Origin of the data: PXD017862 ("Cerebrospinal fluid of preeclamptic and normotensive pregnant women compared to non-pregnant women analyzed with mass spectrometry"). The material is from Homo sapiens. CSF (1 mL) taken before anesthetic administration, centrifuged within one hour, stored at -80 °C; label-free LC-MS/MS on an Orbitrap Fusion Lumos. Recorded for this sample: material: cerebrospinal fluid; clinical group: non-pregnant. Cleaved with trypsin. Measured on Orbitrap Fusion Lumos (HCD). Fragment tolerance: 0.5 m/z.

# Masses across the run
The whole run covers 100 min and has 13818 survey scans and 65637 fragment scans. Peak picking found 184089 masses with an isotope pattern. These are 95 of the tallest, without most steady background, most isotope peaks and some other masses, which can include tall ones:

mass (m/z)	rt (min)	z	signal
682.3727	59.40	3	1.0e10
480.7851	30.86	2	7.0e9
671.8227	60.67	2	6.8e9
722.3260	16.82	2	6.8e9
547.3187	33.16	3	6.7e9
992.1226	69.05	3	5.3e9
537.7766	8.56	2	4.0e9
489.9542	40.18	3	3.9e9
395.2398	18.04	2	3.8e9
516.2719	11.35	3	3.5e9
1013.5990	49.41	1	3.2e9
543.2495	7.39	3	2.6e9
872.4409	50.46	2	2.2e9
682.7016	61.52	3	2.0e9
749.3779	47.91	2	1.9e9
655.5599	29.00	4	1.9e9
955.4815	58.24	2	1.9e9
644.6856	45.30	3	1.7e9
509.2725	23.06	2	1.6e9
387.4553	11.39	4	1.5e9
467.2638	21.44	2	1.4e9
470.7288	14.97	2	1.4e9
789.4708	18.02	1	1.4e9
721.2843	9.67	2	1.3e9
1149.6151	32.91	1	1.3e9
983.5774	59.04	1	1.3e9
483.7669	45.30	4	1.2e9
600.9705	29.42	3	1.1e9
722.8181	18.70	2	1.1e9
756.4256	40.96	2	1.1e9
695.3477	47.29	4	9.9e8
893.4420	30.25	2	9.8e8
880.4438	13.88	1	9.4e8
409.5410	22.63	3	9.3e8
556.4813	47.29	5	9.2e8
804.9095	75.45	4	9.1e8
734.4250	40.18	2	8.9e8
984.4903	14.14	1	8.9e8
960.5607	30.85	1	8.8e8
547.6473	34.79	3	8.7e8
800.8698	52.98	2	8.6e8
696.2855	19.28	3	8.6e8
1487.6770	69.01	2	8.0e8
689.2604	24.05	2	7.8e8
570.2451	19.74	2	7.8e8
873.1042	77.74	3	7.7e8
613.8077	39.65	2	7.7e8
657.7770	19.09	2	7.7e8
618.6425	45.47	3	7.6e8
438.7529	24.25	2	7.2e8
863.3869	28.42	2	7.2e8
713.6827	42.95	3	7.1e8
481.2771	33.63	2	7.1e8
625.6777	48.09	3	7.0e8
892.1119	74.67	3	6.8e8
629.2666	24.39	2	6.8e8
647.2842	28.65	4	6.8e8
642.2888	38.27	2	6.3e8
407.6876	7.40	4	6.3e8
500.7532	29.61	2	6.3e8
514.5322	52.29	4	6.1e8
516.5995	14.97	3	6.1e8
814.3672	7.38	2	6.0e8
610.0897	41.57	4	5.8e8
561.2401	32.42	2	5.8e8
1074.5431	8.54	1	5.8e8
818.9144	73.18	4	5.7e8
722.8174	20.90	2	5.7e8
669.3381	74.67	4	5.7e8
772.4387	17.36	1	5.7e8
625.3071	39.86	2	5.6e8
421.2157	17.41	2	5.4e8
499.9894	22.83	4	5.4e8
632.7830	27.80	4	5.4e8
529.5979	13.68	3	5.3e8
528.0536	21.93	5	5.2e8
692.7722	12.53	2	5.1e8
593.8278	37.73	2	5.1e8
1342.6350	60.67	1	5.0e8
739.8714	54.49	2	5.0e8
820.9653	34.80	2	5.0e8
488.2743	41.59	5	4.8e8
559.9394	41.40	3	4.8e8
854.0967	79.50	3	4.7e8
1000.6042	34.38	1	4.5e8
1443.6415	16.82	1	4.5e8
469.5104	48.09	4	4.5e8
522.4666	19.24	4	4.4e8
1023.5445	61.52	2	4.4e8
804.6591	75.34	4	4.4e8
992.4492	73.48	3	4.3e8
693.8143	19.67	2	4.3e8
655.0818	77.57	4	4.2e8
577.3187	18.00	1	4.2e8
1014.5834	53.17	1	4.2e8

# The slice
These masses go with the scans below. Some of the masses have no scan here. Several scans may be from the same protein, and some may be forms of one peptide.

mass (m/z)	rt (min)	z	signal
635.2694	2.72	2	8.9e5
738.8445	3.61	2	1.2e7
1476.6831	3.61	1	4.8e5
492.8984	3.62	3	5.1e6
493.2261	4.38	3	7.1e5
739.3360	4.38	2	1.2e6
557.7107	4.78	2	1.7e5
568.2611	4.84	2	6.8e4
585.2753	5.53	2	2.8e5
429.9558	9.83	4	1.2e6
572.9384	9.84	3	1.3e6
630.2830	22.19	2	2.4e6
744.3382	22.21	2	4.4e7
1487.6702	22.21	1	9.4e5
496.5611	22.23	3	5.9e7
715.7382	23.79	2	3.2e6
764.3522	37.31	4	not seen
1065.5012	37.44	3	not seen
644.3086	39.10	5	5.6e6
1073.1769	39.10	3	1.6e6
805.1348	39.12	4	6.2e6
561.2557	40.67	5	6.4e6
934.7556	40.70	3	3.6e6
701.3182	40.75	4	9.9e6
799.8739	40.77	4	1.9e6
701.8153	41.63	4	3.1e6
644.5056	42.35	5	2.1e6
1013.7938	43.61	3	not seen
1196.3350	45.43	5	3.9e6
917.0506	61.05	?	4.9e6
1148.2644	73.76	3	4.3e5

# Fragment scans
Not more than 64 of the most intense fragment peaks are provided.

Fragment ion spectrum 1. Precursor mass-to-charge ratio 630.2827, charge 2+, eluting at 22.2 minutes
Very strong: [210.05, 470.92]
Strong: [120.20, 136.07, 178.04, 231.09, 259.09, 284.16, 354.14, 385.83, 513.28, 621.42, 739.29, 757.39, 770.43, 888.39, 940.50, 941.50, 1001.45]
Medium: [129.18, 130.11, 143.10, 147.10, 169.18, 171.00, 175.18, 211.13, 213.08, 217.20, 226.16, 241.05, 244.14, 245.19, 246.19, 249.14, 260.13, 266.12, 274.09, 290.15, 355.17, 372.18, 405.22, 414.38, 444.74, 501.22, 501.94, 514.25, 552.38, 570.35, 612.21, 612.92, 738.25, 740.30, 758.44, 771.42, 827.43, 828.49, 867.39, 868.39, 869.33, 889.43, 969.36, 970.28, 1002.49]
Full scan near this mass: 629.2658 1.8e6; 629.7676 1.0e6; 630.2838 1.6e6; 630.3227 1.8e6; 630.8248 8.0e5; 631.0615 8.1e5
Annotation:
* 129.18 = y1-H2O+
* 147.10 = y1+
* 231.09 = a2+
* 241.05 = b2-H2O+
* 259.09 = b2+
* 266.12 = y2-H2O+
* 284.16 = y2+
* 354.14 = b3-H2O+
* 372.18 = b3+
* 444.74 = y7++
* 501.22 = y8++
* 513.28 = y4+
* 514.25 = y4+ M+1
* 621.42 = precursor-H2O++
* 739.29 = y6-H2O+
* 757.39 = y6+
* 758.44 = y6+ M+1
* 888.39 = y7+
* 889.43 = y7+ M+1
* 1001.45 = y8+
* 1002.49 = y8+ M+1
Best match: EELMEDTQHK
Conf.: high

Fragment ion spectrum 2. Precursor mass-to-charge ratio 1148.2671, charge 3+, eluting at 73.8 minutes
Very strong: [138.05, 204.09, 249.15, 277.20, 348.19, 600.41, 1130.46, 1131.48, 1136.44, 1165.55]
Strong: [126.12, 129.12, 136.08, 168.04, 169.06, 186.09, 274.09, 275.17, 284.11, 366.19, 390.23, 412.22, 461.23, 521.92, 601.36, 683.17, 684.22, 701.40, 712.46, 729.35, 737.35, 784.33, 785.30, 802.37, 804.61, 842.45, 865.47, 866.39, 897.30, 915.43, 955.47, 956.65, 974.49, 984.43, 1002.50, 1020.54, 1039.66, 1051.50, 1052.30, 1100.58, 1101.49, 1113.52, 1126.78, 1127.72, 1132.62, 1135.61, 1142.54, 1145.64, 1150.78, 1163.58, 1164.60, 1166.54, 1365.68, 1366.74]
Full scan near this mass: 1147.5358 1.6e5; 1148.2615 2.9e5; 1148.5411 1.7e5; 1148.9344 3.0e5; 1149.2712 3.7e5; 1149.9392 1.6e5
Annotation:
* 129.12 = y1-H2O+
* 136.08 = imm(Y)
* 249.15 = a2+
* 275.17 = y2+
* 277.20 = b2+
* 348.19 = b3+
* 390.23 = y3+
* 461.23 = b4+
* 600.41 = y5+
* 712.46 = y6-NH3+
* 729.35 = y6+
* 842.45 = y7+
* 955.47 = y8+
* 956.65 = y8+ M+1
* 1142.54 = precursor-H2O+++
* 1150.78 = b11+
* 1365.68 = y12+
Best match: YIAIASTTVETTDPEKEVEPALELLEPIDQK
Conf.: fairly high

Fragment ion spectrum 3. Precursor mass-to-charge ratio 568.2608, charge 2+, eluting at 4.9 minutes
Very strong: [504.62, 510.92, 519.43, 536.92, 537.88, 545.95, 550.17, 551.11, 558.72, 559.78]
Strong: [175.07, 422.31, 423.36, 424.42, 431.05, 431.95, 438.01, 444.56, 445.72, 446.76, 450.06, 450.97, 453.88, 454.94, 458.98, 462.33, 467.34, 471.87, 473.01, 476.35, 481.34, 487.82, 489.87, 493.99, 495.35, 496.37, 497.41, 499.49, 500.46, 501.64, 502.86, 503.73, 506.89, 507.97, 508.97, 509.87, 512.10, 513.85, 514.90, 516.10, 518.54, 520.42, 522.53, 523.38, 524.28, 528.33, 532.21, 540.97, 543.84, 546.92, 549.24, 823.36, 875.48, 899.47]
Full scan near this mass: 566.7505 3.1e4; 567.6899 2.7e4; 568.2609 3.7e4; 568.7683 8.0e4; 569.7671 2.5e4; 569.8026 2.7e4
Annotation:
* 175.07 = y1+
* 476.35 = y8++
* 823.36 = y7+
Best match: LAQCQDQSSR
Conf.: low

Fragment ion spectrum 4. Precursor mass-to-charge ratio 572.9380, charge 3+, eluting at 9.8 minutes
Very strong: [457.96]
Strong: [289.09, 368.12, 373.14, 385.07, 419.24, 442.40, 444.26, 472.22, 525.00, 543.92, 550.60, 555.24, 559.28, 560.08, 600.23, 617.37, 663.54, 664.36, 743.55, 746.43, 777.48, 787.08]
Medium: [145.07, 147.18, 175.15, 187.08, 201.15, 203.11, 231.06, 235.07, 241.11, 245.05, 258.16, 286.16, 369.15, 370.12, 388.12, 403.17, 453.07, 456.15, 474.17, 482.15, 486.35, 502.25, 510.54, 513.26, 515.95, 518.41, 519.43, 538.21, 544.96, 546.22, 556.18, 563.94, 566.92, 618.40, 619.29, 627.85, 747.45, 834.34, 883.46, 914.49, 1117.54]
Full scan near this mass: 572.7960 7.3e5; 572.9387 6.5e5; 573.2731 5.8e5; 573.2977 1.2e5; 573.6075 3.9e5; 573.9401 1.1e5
Annotation:
* 145.07 = b2+
* 175.15 = y1+
* 419.24 = y3+
* 442.40 = y7++
* 486.35 = b9++
* 518.41 = y4+
* 559.28 = y9++
* 600.23 = b6+ or b11++
* 617.37 = y5+
* 627.85 = y10++
* 663.54 = y11++
* 743.55 = y12++
* 746.43 = y6+
* 747.45 = y6+ M+1
* 787.08 = y13++
* 834.34 = b8+
* 883.46 = y7+
* 1117.54 = y9+
Best match: SGSC(+57.02)AHPHHQ(+0.98)VVPFR
Conf.: fairly high

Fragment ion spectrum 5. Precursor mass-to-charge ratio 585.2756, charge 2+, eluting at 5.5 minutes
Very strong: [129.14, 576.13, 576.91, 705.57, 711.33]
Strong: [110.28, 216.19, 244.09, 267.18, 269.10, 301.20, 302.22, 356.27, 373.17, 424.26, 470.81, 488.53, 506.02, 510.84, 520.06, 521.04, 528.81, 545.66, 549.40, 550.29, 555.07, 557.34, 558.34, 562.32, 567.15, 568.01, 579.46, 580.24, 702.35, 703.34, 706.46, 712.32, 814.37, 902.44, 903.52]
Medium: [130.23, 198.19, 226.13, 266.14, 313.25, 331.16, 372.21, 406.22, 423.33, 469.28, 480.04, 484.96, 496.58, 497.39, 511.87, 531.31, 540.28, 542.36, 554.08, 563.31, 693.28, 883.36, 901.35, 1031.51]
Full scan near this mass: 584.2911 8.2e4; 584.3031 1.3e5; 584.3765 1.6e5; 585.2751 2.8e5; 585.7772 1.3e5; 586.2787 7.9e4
Annotation:
* 216.19 = a2+
* 226.13 = b2-H2O+
* 244.09 = b2+
* 269.10 = y2+
* 313.25 = b3-H2O+
* 331.16 = b3+
* 356.27 = y3+
* 576.13 = precursor-H2O++
* 693.28 = y6-H2O+
* 711.33 = y6+
* 712.32 = y6+ M+1
* 814.37 = b7+
* 883.36 = b8-H2O+
* 901.35 = b8+
Best match: ENSKPEESHL
Conf.: high

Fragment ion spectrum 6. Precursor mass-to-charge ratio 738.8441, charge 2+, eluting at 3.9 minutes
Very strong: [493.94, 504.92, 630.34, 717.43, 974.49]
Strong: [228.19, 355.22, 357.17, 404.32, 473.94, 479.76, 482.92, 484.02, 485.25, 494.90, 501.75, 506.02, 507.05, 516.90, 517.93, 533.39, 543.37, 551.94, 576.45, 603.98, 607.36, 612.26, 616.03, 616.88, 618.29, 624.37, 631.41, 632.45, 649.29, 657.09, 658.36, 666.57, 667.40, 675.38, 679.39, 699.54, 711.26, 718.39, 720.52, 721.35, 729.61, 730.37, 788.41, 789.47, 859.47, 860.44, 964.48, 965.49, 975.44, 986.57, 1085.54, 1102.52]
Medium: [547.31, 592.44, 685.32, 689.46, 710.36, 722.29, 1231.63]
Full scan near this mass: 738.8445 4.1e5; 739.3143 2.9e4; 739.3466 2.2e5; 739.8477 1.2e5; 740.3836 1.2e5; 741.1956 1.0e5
Annotation:
* 228.19 = b3-H2O+
* 357.17 = b4-H2O+
* 404.32 = y3+
* 533.39 = y4+
* 551.94 = y10++
* 618.29 = b6+
* 630.34 = y5+
* 631.41 = y5+ M+1
* 710.36 = y13++
* 717.43 = y6+
* 718.39 = y6+ M+1
* 729.61 = precursor-H2O++
* 788.41 = y7+
* 789.47 = y7+ M+1
* 859.47 = y8+
* 860.44 = y8+ M+1
* 974.49 = y9+
* 975.44 = y9+ M+1
* 1085.54 = y10-NH3+
* 1102.52 = y10+
* 1231.63 = y11+
Best match: GSTEQDAASPEKEK
Conf.: high

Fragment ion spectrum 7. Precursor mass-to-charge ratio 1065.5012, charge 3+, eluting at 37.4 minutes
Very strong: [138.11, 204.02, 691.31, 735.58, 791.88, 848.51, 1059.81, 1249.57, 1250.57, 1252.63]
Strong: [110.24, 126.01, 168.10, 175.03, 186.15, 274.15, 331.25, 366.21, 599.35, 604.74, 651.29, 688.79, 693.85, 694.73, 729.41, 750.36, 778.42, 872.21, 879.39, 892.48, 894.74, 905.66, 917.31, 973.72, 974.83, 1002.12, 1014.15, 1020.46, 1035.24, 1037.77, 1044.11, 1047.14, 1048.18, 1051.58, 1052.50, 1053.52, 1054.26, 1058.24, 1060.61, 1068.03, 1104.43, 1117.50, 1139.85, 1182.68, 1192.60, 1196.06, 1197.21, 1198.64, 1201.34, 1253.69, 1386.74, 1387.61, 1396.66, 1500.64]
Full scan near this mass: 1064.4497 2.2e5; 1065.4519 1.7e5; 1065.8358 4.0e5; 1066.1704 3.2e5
Annotation:
* 175.03 = y1+
* 599.35 = b10++
* 691.31 = y6+
* 693.85 = y13++
* 735.58 = b13++
* 750.36 = b6+ or y14++
* 791.88 = b14++
* 848.51 = b15++
* 879.39 = b7+
* 917.31 = y8+
* 973.72 = b17++
* 1002.12 = b18++
* 1059.81 = precursor-H2O+++
* 1139.85 = b21++
* 1192.60 = y11+
* 1196.06 = b22++
* 1249.57 = y12+
* 1250.57 = y12+ M+1
* 1252.63 = b23++
* 1386.74 = y13+
* 1387.61 = y13+ M+1
Best match: RHQEAQEAC(+57.02)SSQGLILHGSGMLLPC(+57.02)GSDR
Conf.: high

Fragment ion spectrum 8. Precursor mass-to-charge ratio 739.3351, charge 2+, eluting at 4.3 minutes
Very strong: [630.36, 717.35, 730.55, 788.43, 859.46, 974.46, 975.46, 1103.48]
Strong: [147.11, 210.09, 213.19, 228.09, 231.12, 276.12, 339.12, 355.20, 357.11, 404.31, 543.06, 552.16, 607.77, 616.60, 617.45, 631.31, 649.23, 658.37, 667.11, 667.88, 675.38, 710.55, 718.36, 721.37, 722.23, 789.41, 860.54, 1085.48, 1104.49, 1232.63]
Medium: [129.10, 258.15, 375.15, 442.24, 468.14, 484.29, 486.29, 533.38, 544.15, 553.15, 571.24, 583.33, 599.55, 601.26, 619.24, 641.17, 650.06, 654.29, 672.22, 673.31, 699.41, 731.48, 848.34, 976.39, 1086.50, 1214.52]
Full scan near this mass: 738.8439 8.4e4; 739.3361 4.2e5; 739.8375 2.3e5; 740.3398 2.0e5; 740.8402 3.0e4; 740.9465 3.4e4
Compared with scan 6, this peptide measures about 0.98 Da heavier. The peaks in common include that scan's y3+, y4+, y5+, y6+, y7+, y8+ and y9+.
Annotation:
* 129.10 = y1-H2O+
* 147.11 = y1+
* 228.09 = b3-H2O+
* 258.15 = y2-H2O+
* 276.12 = y2+
* 357.11 = b4-H2O+
* 375.15 = b4+
* 404.31 = y3+
* 533.38 = y4+
* 601.26 = b6-H2O+
* 619.24 = b6+
* 630.36 = y5+
* 631.31 = y5+ M+1
* 672.22 = b7-H2O+
* 699.41 = y6-H2O+
* 717.35 = y6+
* 718.36 = y6+ M+1
* 730.55 = precursor-H2O++
* 788.43 = y7+
* 789.41 = y7+ M+1
* 848.34 = b9+
* 859.46 = y8+
* 860.54 = y8+ M+1
* 974.46 = y9+
* 975.46 = y9+ M+1
* 1085.48 = y10-H2O+
* 1103.48 = y10+
* 1104.49 = y10+ M+1
* 1214.52 = y11-H2O+
* 1232.63 = y11+
Best match: GSTEQ(+0.98)DAASPEKEK
Conf.: fairly high

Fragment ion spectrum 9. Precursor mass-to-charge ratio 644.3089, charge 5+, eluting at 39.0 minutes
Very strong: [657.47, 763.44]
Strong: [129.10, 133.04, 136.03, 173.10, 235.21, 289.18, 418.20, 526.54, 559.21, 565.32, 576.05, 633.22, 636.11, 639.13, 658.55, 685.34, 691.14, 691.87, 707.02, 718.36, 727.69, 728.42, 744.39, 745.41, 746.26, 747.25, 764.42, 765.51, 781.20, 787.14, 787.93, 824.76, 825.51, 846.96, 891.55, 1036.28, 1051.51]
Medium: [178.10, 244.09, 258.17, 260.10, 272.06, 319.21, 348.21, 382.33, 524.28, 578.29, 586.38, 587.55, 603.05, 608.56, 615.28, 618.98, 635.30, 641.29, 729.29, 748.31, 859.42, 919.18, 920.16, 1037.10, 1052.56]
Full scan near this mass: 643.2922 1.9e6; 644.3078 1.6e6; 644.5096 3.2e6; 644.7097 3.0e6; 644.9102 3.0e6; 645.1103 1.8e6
Annotation:
* 133.04 = a1+
* 136.03 = imm(Y)
* 244.09 = y2-H2O+
* 258.17 = b2+
* 319.21 = y3+
* 382.33 = y7++
* 418.20 = y4+
* 565.32 = y5+
* 576.05 = b5+ or y10++
* 633.22 = b6+
* 657.47 = y11++
* 691.14 = y18+++ or b12++
* 707.02 = y12++
* 745.41 = y7-H2O+
* 746.26 = b7+
* 747.25 = b7+ M+1
* 763.44 = y7+
* 764.42 = y7+ M+1
* 787.14 = y20+++
* 846.96 = b15++
* 859.42 = b8+
* 891.55 = y8+
* 919.18 = y16++
* 1036.28 = y18++
* 1051.51 = y9+
* 1052.56 = y9+ M+1
Best match: C(+57.02)PC(+57.02)ASGLLC(+57.02)QPHSHSLVYVC(+57.02)KPTFVGSR
Conf.: high

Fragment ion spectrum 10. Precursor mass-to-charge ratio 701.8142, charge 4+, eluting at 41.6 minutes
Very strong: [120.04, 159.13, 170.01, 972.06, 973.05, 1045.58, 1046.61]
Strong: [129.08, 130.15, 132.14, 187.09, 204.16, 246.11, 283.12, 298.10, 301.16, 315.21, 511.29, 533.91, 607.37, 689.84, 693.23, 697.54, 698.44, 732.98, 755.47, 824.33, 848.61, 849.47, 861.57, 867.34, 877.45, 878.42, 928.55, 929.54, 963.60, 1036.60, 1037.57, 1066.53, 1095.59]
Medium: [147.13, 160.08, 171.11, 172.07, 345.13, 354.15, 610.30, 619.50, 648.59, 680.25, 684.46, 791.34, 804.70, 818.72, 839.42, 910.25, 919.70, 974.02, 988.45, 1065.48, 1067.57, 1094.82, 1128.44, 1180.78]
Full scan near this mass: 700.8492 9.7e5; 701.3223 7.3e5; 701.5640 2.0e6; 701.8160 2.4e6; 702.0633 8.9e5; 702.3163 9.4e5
Annotation:
* 120.04 = imm(F)
* 129.08 = y1-H2O+
* 147.13 = y1+
* 159.13 = imm(W)
* 298.10 = b2-NH3+
* 315.21 = b2+
* 619.50 = y15+++
* 648.59 = y16+++
* 689.84 = y11++
* 755.47 = y12++
* 791.34 = y6+
* 848.61 = y14++
* 861.57 = b7+
* 928.55 = y7+ or y15++
* 972.06 = y16++
* 1045.58 = y17++
* 1180.78 = y20++
Best match: WQEGNVFSC(+57.02)SVMHEALHNHYTQ(+0.98)K as its M+1 isotope
Conf.: fairly high

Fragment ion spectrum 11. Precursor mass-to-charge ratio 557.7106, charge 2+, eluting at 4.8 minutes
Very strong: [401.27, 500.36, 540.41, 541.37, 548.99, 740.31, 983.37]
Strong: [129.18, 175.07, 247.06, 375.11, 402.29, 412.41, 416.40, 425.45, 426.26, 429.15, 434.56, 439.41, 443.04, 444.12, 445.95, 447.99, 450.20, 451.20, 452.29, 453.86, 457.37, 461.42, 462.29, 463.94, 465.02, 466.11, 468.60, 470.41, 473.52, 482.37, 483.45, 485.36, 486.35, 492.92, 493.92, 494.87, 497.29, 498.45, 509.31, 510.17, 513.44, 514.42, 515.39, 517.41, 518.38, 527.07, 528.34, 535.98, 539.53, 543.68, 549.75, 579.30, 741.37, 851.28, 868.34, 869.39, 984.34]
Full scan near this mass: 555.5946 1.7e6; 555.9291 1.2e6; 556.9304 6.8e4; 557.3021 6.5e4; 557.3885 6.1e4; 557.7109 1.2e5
Annotation:
* 175.07 = y1+
* 247.06 = b2+
* 450.20 = y4+
* 548.99 = precursor-H2O++
* 579.30 = y5+
* 851.28 = y7-NH3+
* 868.34 = y7+
* 983.37 = y8+
* 984.34 = y8+ M+1
Best match: MDQ(+0.98)C(+57.02)ESSTR
Conf.: low

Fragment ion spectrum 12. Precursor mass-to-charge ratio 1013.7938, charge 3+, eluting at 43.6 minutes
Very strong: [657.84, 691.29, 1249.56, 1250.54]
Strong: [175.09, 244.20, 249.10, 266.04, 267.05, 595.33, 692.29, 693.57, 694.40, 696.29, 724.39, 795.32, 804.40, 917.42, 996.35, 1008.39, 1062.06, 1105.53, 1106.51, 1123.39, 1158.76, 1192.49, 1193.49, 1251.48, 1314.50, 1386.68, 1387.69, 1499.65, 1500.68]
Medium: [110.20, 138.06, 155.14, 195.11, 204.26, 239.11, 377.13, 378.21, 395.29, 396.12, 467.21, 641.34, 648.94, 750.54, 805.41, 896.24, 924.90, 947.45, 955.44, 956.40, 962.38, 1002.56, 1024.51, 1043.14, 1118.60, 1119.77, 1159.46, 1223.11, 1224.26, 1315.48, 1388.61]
Compared with scan 7, this peptide measures about 155.12 Da lighter. Recurring here: scan 7's y1+, y6+, y8+, y11+, y12+ and y13+. Shifted by that mass, divided by the ion's charge: scan 7's b7+ to 724.39 (b6+ here), b13++ to 657.84 (b12++ here), b17++ to 896.24 (b16++ here), b18++ to 924.90 (b17++ here), b21++ to 1062.06 (b20++ here).
Annotation:
* 175.09 = y1+
* 239.11 = a2+
* 249.10 = b2-H2O+
* 377.13 = y3+
* 378.21 = b3-H2O+
* 396.12 = b3+
* 467.21 = b4+
* 595.33 = b5+
* 657.84 = b12++
* 691.29 = y6+
* 692.29 = y6+ M+1
* 724.39 = b6+
* 750.54 = y14++
* 795.32 = b7+
* 804.40 = y7+
* 805.41 = y7+ M+1
* 896.24 = b16++
* 917.42 = y8+
* 924.90 = b17++
* 955.44 = b8+
* 996.35 = b19++
* 1043.14 = y20++
* 1062.06 = b20++
* 1105.53 = y10+
* 1118.60 = b21++
* 1123.39 = y21++
* 1158.76 = y22++
* 1192.49 = y11+
* 1193.49 = y11+ M+1
* 1223.11 = y23++
* 1249.56 = y12+
* 1250.54 = y12+ M+1
* 1314.50 = b12+
* 1315.48 = b12+ M+1
* 1386.68 = y13+
* 1387.69 = y13+ M+1
* 1499.65 = y14+
* 1500.68 = y14+ M+1
Best match: HQ(+0.98)EAQEAC(+57.02)SSQGLILHGSGMLLPC(+57.02)GSDR
Conf.: medium
Other candidates: HQEAQ(+0.98)EAC(+57.02)SSQGLILHGSGMLLPC(+57.02)GSDR - very low
The doubt is over which residue is modified.

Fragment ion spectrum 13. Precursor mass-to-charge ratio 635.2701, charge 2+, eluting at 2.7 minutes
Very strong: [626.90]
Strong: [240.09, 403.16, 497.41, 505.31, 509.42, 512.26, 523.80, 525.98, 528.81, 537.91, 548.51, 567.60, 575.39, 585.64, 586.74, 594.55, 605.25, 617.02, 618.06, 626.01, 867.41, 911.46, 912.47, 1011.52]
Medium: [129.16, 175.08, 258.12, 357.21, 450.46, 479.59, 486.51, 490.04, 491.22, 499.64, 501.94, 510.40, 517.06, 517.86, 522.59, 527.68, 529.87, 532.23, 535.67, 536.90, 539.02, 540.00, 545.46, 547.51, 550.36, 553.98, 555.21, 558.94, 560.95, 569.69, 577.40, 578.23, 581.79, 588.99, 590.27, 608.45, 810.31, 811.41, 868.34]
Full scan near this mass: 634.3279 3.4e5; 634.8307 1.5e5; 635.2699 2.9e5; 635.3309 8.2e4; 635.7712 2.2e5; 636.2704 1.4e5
Annotation:
* 129.16 = a1+
* 175.08 = y1+
* 258.12 = y2-H2O+
* 403.16 = b3+
* 626.01 = precursor-H2O++
* 867.41 = y7+
* 868.34 = y7+ M+1
Best match: RMDQC(+57.02)ESSTR
Conf.: fairly high

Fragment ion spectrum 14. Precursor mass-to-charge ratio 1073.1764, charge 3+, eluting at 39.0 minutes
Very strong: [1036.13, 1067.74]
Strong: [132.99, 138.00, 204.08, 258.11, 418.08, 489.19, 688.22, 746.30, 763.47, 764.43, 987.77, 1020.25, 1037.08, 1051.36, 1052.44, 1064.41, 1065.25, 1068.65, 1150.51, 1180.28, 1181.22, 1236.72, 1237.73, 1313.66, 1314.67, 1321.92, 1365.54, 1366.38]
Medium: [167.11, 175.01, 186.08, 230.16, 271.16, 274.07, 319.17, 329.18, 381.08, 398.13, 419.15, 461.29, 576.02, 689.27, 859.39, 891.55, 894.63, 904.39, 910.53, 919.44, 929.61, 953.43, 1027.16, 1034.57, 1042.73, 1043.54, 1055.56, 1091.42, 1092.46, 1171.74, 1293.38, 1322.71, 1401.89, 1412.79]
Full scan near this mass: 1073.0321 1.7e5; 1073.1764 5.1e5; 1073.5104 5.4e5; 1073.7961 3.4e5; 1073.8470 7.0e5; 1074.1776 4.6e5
The same neutral mass as scan 9, in a different charge state and at about the same time. Recurring here: scan 9's b7+, b8+, y3+, y7+, y8+, y9+, y16++ and y18++.
Annotation:
* 132.99 = a1+
* 175.01 = y1+
* 230.16 = a2+
* 258.11 = b2+
* 319.17 = y3+
* 418.08 = y4+ or b3+
* 489.19 = b4+
* 576.02 = b5+ or y10++
* 746.30 = b7+
* 763.47 = y7+
* 764.43 = y7+ M+1
* 859.39 = b8+
* 891.55 = y8+
* 919.44 = y16++
* 953.43 = b17++
* 987.77 = y17++ or y26+++
* 1020.25 = y27+++
* 1027.16 = y18-H2O++
* 1034.57 = b18++ or y9-NH3+
* 1036.13 = y18++
* 1051.36 = y9+
* 1052.44 = y9+ M+1
* 1150.51 = y10+
* 1180.28 = y20++
* 1236.72 = y21++
* 1293.38 = y22++
* 1313.66 = y11+
* 1314.67 = y11+ M+1
* 1321.92 = y23++
* 1365.54 = y24++
* 1412.79 = y12+
Best match: C(+57.02)PC(+57.02)ASGLLC(+57.02)QPHSHSLVYVC(+57.02)KPTFVGSR
Conf.: high

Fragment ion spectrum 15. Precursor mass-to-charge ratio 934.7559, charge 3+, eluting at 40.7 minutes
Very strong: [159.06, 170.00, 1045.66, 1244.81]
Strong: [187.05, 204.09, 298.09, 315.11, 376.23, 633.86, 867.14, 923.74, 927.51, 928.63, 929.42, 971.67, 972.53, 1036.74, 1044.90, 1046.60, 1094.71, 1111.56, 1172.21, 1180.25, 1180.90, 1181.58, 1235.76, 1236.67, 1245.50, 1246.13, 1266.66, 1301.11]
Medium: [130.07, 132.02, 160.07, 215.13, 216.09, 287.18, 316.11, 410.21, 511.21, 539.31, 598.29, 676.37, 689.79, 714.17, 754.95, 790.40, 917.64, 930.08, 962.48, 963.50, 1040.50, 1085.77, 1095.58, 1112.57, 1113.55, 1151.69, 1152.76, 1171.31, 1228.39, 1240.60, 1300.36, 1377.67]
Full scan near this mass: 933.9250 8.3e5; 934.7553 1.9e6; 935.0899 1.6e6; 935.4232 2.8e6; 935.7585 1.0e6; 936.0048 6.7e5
Annotation:
* 130.07 = y1-NH3+
* 159.06 = imm(W)
* 287.18 = a2+
* 298.09 = b2-NH3+
* 315.11 = b2+
* 376.23 = y3+
* 539.31 = y4+
* 598.29 = b5-NH3+ or b10++
* 676.37 = y5+
* 689.79 = y11++
* 714.17 = b6+
* 754.95 = y12++
* 790.40 = y6+
* 927.51 = y7+
* 962.48 = y16-H2O++
* 971.67 = y16++
* 1040.50 = y8+
* 1044.90 = y17++
* 1094.71 = y18++
* 1111.56 = y9+
* 1112.57 = y9+ M+1
* 1151.69 = y19++
* 1180.25 = y20++
* 1240.60 = y10+
* 1244.81 = y21++
* 1377.67 = y11+
Best match: WQEGNVFSC(+57.02)SVMHEALHNHYTQK
Conf.: high

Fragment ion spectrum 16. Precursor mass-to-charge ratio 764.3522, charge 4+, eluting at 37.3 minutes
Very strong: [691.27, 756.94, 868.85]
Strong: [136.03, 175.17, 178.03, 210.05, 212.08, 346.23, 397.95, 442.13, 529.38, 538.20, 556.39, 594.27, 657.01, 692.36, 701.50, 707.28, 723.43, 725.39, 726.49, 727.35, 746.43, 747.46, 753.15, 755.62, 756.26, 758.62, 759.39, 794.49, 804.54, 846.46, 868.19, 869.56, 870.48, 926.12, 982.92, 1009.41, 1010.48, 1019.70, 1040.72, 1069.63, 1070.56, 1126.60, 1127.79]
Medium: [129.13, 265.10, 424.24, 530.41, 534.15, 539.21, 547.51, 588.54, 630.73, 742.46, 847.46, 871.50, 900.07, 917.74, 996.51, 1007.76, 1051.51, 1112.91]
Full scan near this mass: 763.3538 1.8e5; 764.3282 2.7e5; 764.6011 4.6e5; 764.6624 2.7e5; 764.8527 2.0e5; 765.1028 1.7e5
Against scan 7, the neutral mass is about 140.10 Da lighter. Recurring here: that scan's y1+, y6+ and y8+. Moved by the same mass, divided by the ion's charge: that scan's b21++ to 1069.63 (b20++ here).
Annotation:
* 175.17 = y1+
* 346.23 = y6++
* 397.95 = b7++
* 594.27 = y5+ or b5+
* 691.27 = y6+
* 692.36 = y6+ M+1
* 701.50 = y20+++
* 723.43 = b6+
* 758.62 = y14++
* 794.49 = b7+
* 804.54 = y7+
* 900.07 = y17++
* 917.74 = y8+
* 1007.76 = y19++
* 1051.51 = y20++
* 1069.63 = b20++
Best match: HQEAQEAC(+57.02)SSQGLILHGSGM(+15.99)LLPC(+57.02)GSDR
Conf.: fairly high

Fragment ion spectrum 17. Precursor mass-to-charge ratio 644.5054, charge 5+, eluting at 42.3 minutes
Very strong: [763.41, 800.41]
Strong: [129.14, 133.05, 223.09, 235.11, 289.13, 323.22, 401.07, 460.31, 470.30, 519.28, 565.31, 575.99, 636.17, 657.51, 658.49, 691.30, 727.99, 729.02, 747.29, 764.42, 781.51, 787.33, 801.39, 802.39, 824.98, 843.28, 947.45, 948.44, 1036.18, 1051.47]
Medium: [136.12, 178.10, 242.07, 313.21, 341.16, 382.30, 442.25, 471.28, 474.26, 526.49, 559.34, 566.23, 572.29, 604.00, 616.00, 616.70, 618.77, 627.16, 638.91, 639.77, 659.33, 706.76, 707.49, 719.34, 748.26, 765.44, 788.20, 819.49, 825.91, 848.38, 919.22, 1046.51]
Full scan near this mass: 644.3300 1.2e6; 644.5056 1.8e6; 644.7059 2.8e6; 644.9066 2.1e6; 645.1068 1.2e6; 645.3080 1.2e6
Annotation:
* 133.05 = a1+
* 136.12 = imm(Y)
* 382.30 = y7++
* 526.49 = y9++
* 565.31 = y5+
* 575.99 = y10++ or b5+
* 657.51 = y11++
* 691.30 = y18+++
* 763.41 = y7+
* 764.42 = y7+ M+1
* 787.33 = y20+++
* 919.22 = y16++
* 1036.18 = y18++
* 1051.47 = y9+
Best match: C(+57.02)PC(+57.02)ASGLLC(+57.02)Q(+0.98)PHSHSLVYVC(+57.02)KPTFVGSR
Conf.: very low

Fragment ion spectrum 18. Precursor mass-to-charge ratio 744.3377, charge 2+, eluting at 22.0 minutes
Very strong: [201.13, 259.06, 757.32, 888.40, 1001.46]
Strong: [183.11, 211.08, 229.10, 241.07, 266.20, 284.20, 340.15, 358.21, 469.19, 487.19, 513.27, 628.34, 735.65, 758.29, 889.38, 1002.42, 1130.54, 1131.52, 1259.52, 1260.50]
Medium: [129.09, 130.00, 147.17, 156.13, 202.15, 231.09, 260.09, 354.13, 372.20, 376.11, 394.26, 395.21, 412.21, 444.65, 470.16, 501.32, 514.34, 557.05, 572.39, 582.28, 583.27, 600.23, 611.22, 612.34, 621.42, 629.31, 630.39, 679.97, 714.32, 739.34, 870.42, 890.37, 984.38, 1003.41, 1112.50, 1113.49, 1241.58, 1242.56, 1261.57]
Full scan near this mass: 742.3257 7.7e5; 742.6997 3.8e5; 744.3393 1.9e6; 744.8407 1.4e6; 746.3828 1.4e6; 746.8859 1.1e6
Relative to scan 1, this peptide measures about 228.11 Da heavier. The two peak together, so the shorter may have broken off the longer in the ion source. Shared peaks include that scan's y1+, y2+, y4+, y6+, y7+, y7++, y8+ and y8++. Shifted by that mass: that scan's b2+ to 487.19 (b4+ here), b3+ to 600.23 (b5+ here).
Annotation:
* 129.09 = y1-H2O+
* 147.17 = y1+
* 201.13 = a2+
* 211.08 = b2-H2O+
* 229.10 = b2+
* 266.20 = y2-H2O+
* 284.20 = y2+
* 340.15 = b3-H2O+
* 358.21 = b3+
* 394.26 = y3-H2O+
* 395.21 = y3-NH3+
* 412.21 = y3+
* 444.65 = y7++
* 469.19 = b4-H2O+
* 487.19 = b4+
* 501.32 = y8++
* 513.27 = y4+
* 514.34 = y4+ M+1
* 572.39 = a5+
* 582.28 = b5-H2O+
* 600.23 = b5+
* 611.22 = y5-NH3+
* 621.42 = y10-H2O++
* 628.34 = y5+
* 629.31 = y5+ M+1
* 630.39 = y10++
* 679.97 = y11++
* 714.32 = b6-NH3+
* 735.65 = precursor-H2O++
* 739.34 = y6-H2O+
* 757.32 = y6+
* 758.29 = y6+ M+1
* 870.42 = y7-H2O+
* 888.40 = y7+
* 889.38 = y7+ M+1
* 984.38 = y8-NH3+
* 1001.46 = y8+
* 1002.42 = y8+ M+1
* 1112.50 = y9-H2O+
* 1130.54 = y9+
* 1131.52 = y9+ M+1
* 1241.58 = y10-H2O+
* 1259.52 = y10+
* 1260.50 = y10+ M+1
Best match: EVEELMEDTQHK
Conf.: high

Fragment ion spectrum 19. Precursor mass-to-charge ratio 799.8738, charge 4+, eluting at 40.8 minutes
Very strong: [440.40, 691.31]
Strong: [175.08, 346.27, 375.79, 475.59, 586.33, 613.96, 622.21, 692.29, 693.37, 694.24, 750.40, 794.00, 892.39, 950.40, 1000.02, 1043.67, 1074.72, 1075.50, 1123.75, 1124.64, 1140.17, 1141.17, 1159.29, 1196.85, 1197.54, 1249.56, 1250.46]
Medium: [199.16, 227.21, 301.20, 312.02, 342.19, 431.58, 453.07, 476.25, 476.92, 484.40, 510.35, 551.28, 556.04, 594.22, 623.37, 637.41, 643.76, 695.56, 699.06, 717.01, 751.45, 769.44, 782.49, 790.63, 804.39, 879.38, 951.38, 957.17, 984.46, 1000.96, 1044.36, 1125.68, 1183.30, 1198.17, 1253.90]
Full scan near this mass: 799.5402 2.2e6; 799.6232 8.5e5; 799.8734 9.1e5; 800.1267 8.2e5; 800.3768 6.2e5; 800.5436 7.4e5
Annotation:
* 175.08 = y1+
* 346.27 = y6++
* 375.79 = b6++
* 440.40 = b7++
* 551.28 = b4+
* 594.22 = y5+
* 622.21 = b5+
* 623.37 = b5+ M+1
* 691.31 = y6+
* 692.29 = y6+ M+1
* 750.40 = b6+ or y14++
* 804.39 = y7+
* 879.38 = b7+
* 950.40 = b8+
* 951.38 = b8+ M+1
* 1000.02 = y19++
* 1043.67 = y20++
* 1074.72 = b20++
* 1123.75 = y21++
* 1140.17 = b21++
* 1159.29 = y22++
* 1196.85 = b22++
* 1197.54 = b10+
* 1249.56 = y12+
* 1250.46 = y12+ M+1
Best match: RHQEAQEAC(+57.02)SSQ(+0.98)GLILHGSGMLLPC(+57.02)GSDR as its M+1 isotope
Conf.: fairly high

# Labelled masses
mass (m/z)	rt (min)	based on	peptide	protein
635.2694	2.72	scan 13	RMDQC(+57.02)ESSTR	APLP1
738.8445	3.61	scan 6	GSTEQDAASPEKEK	APLP1
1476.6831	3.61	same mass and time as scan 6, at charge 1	GSTEQDAASPEKEK	APLP1
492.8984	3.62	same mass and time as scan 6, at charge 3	GSTEQDAASPEKEK	APLP1
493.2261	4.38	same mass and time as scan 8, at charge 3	GSTEQ(+0.98)DAASPEKEK	APLP1
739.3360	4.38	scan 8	GSTEQ(+0.98)DAASPEKEK	APLP1
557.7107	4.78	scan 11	MDQ(+0.98)C(+57.02)ESSTR (only a guess)	APLP1, if the peptide is right
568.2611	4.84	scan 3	LAQCQDQSSR (only a guess)	OLFML3, if the peptide is right
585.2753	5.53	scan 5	ENSKPEESHL	PENK
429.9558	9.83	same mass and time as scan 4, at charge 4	SGSC(+57.02)AHPHHQ(+0.98)VVPFR	APLP1
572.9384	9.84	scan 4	SGSC(+57.02)AHPHHQ(+0.98)VVPFR	APLP1
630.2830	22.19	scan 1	EELMEDTQHK	DKK3
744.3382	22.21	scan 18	EVEELMEDTQHK	DKK3
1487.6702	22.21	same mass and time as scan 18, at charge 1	EVEELMEDTQHK	DKK3
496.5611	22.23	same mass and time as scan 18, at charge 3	EVEELMEDTQHK	DKK3
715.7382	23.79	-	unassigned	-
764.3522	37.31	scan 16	HQEAQEAC(+57.02)SSQGLILHGSGM(+15.99)LLPC(+57.02)GSDR	APLP1
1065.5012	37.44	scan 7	RHQEAQEAC(+57.02)SSQGLILHGSGMLLPC(+57.02)GSDR	APLP1
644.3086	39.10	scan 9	C(+57.02)PC(+57.02)ASGLLC(+57.02)QPHSHSLVYVC(+57.02)KPTFVGSR	DKK3
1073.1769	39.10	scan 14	C(+57.02)PC(+57.02)ASGLLC(+57.02)QPHSHSLVYVC(+57.02)KPTFVGSR	DKK3
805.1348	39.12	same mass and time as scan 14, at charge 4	C(+57.02)PC(+57.02)ASGLLC(+57.02)QPHSHSLVYVC(+57.02)KPTFVGSR	DKK3
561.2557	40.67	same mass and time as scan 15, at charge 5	WQEGNVFSC(+57.02)SVMHEALHNHYTQK	IGHG4
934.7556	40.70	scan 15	WQEGNVFSC(+57.02)SVMHEALHNHYTQK	IGHG4
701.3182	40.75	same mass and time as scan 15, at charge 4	WQEGNVFSC(+57.02)SVMHEALHNHYTQK	IGHG4
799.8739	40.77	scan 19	RHQEAQEAC(+57.02)SSQ(+0.98)GLILHGSGMLLPC(+57.02)GSDR as its M+1 isotope	APLP1
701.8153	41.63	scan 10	WQEGNVFSC(+57.02)SVMHEALHNHYTQ(+0.98)K as its M+1 isotope	IGHG4
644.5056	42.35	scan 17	C(+57.02)PC(+57.02)ASGLLC(+57.02)Q(+0.98)PHSHSLVYVC(+57.02)KPTFVGSR (only a guess)	DKK3, if the peptide is right
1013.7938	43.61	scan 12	HQ(+0.98)EAQEAC(+57.02)SSQGLILHGSGMLLPC(+57.02)GSDR (site uncertain)	APLP1
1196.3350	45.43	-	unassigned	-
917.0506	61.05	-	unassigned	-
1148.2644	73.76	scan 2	YIAIASTTVETTDPEKEVEPALELLEPIDQK	-

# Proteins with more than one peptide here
- Scans 1, 9, 14 and 18: 3 peptides of Dickkopf-related protein 3 (DKK3, Q9UBP4). These scans cover residues 53-64 and 265-292 of its 350 residues. Scan 17 may belong here too.
- Scans 4, 6, 7, 8, 12, 13, 16 and 19: 5 peptides of Amyloid beta precursor like protein 1 (APLP1, P51693). These scans cover residues 125-139, 163-201 and 526-539 of its 650 residues. Scan 11 may belong here too.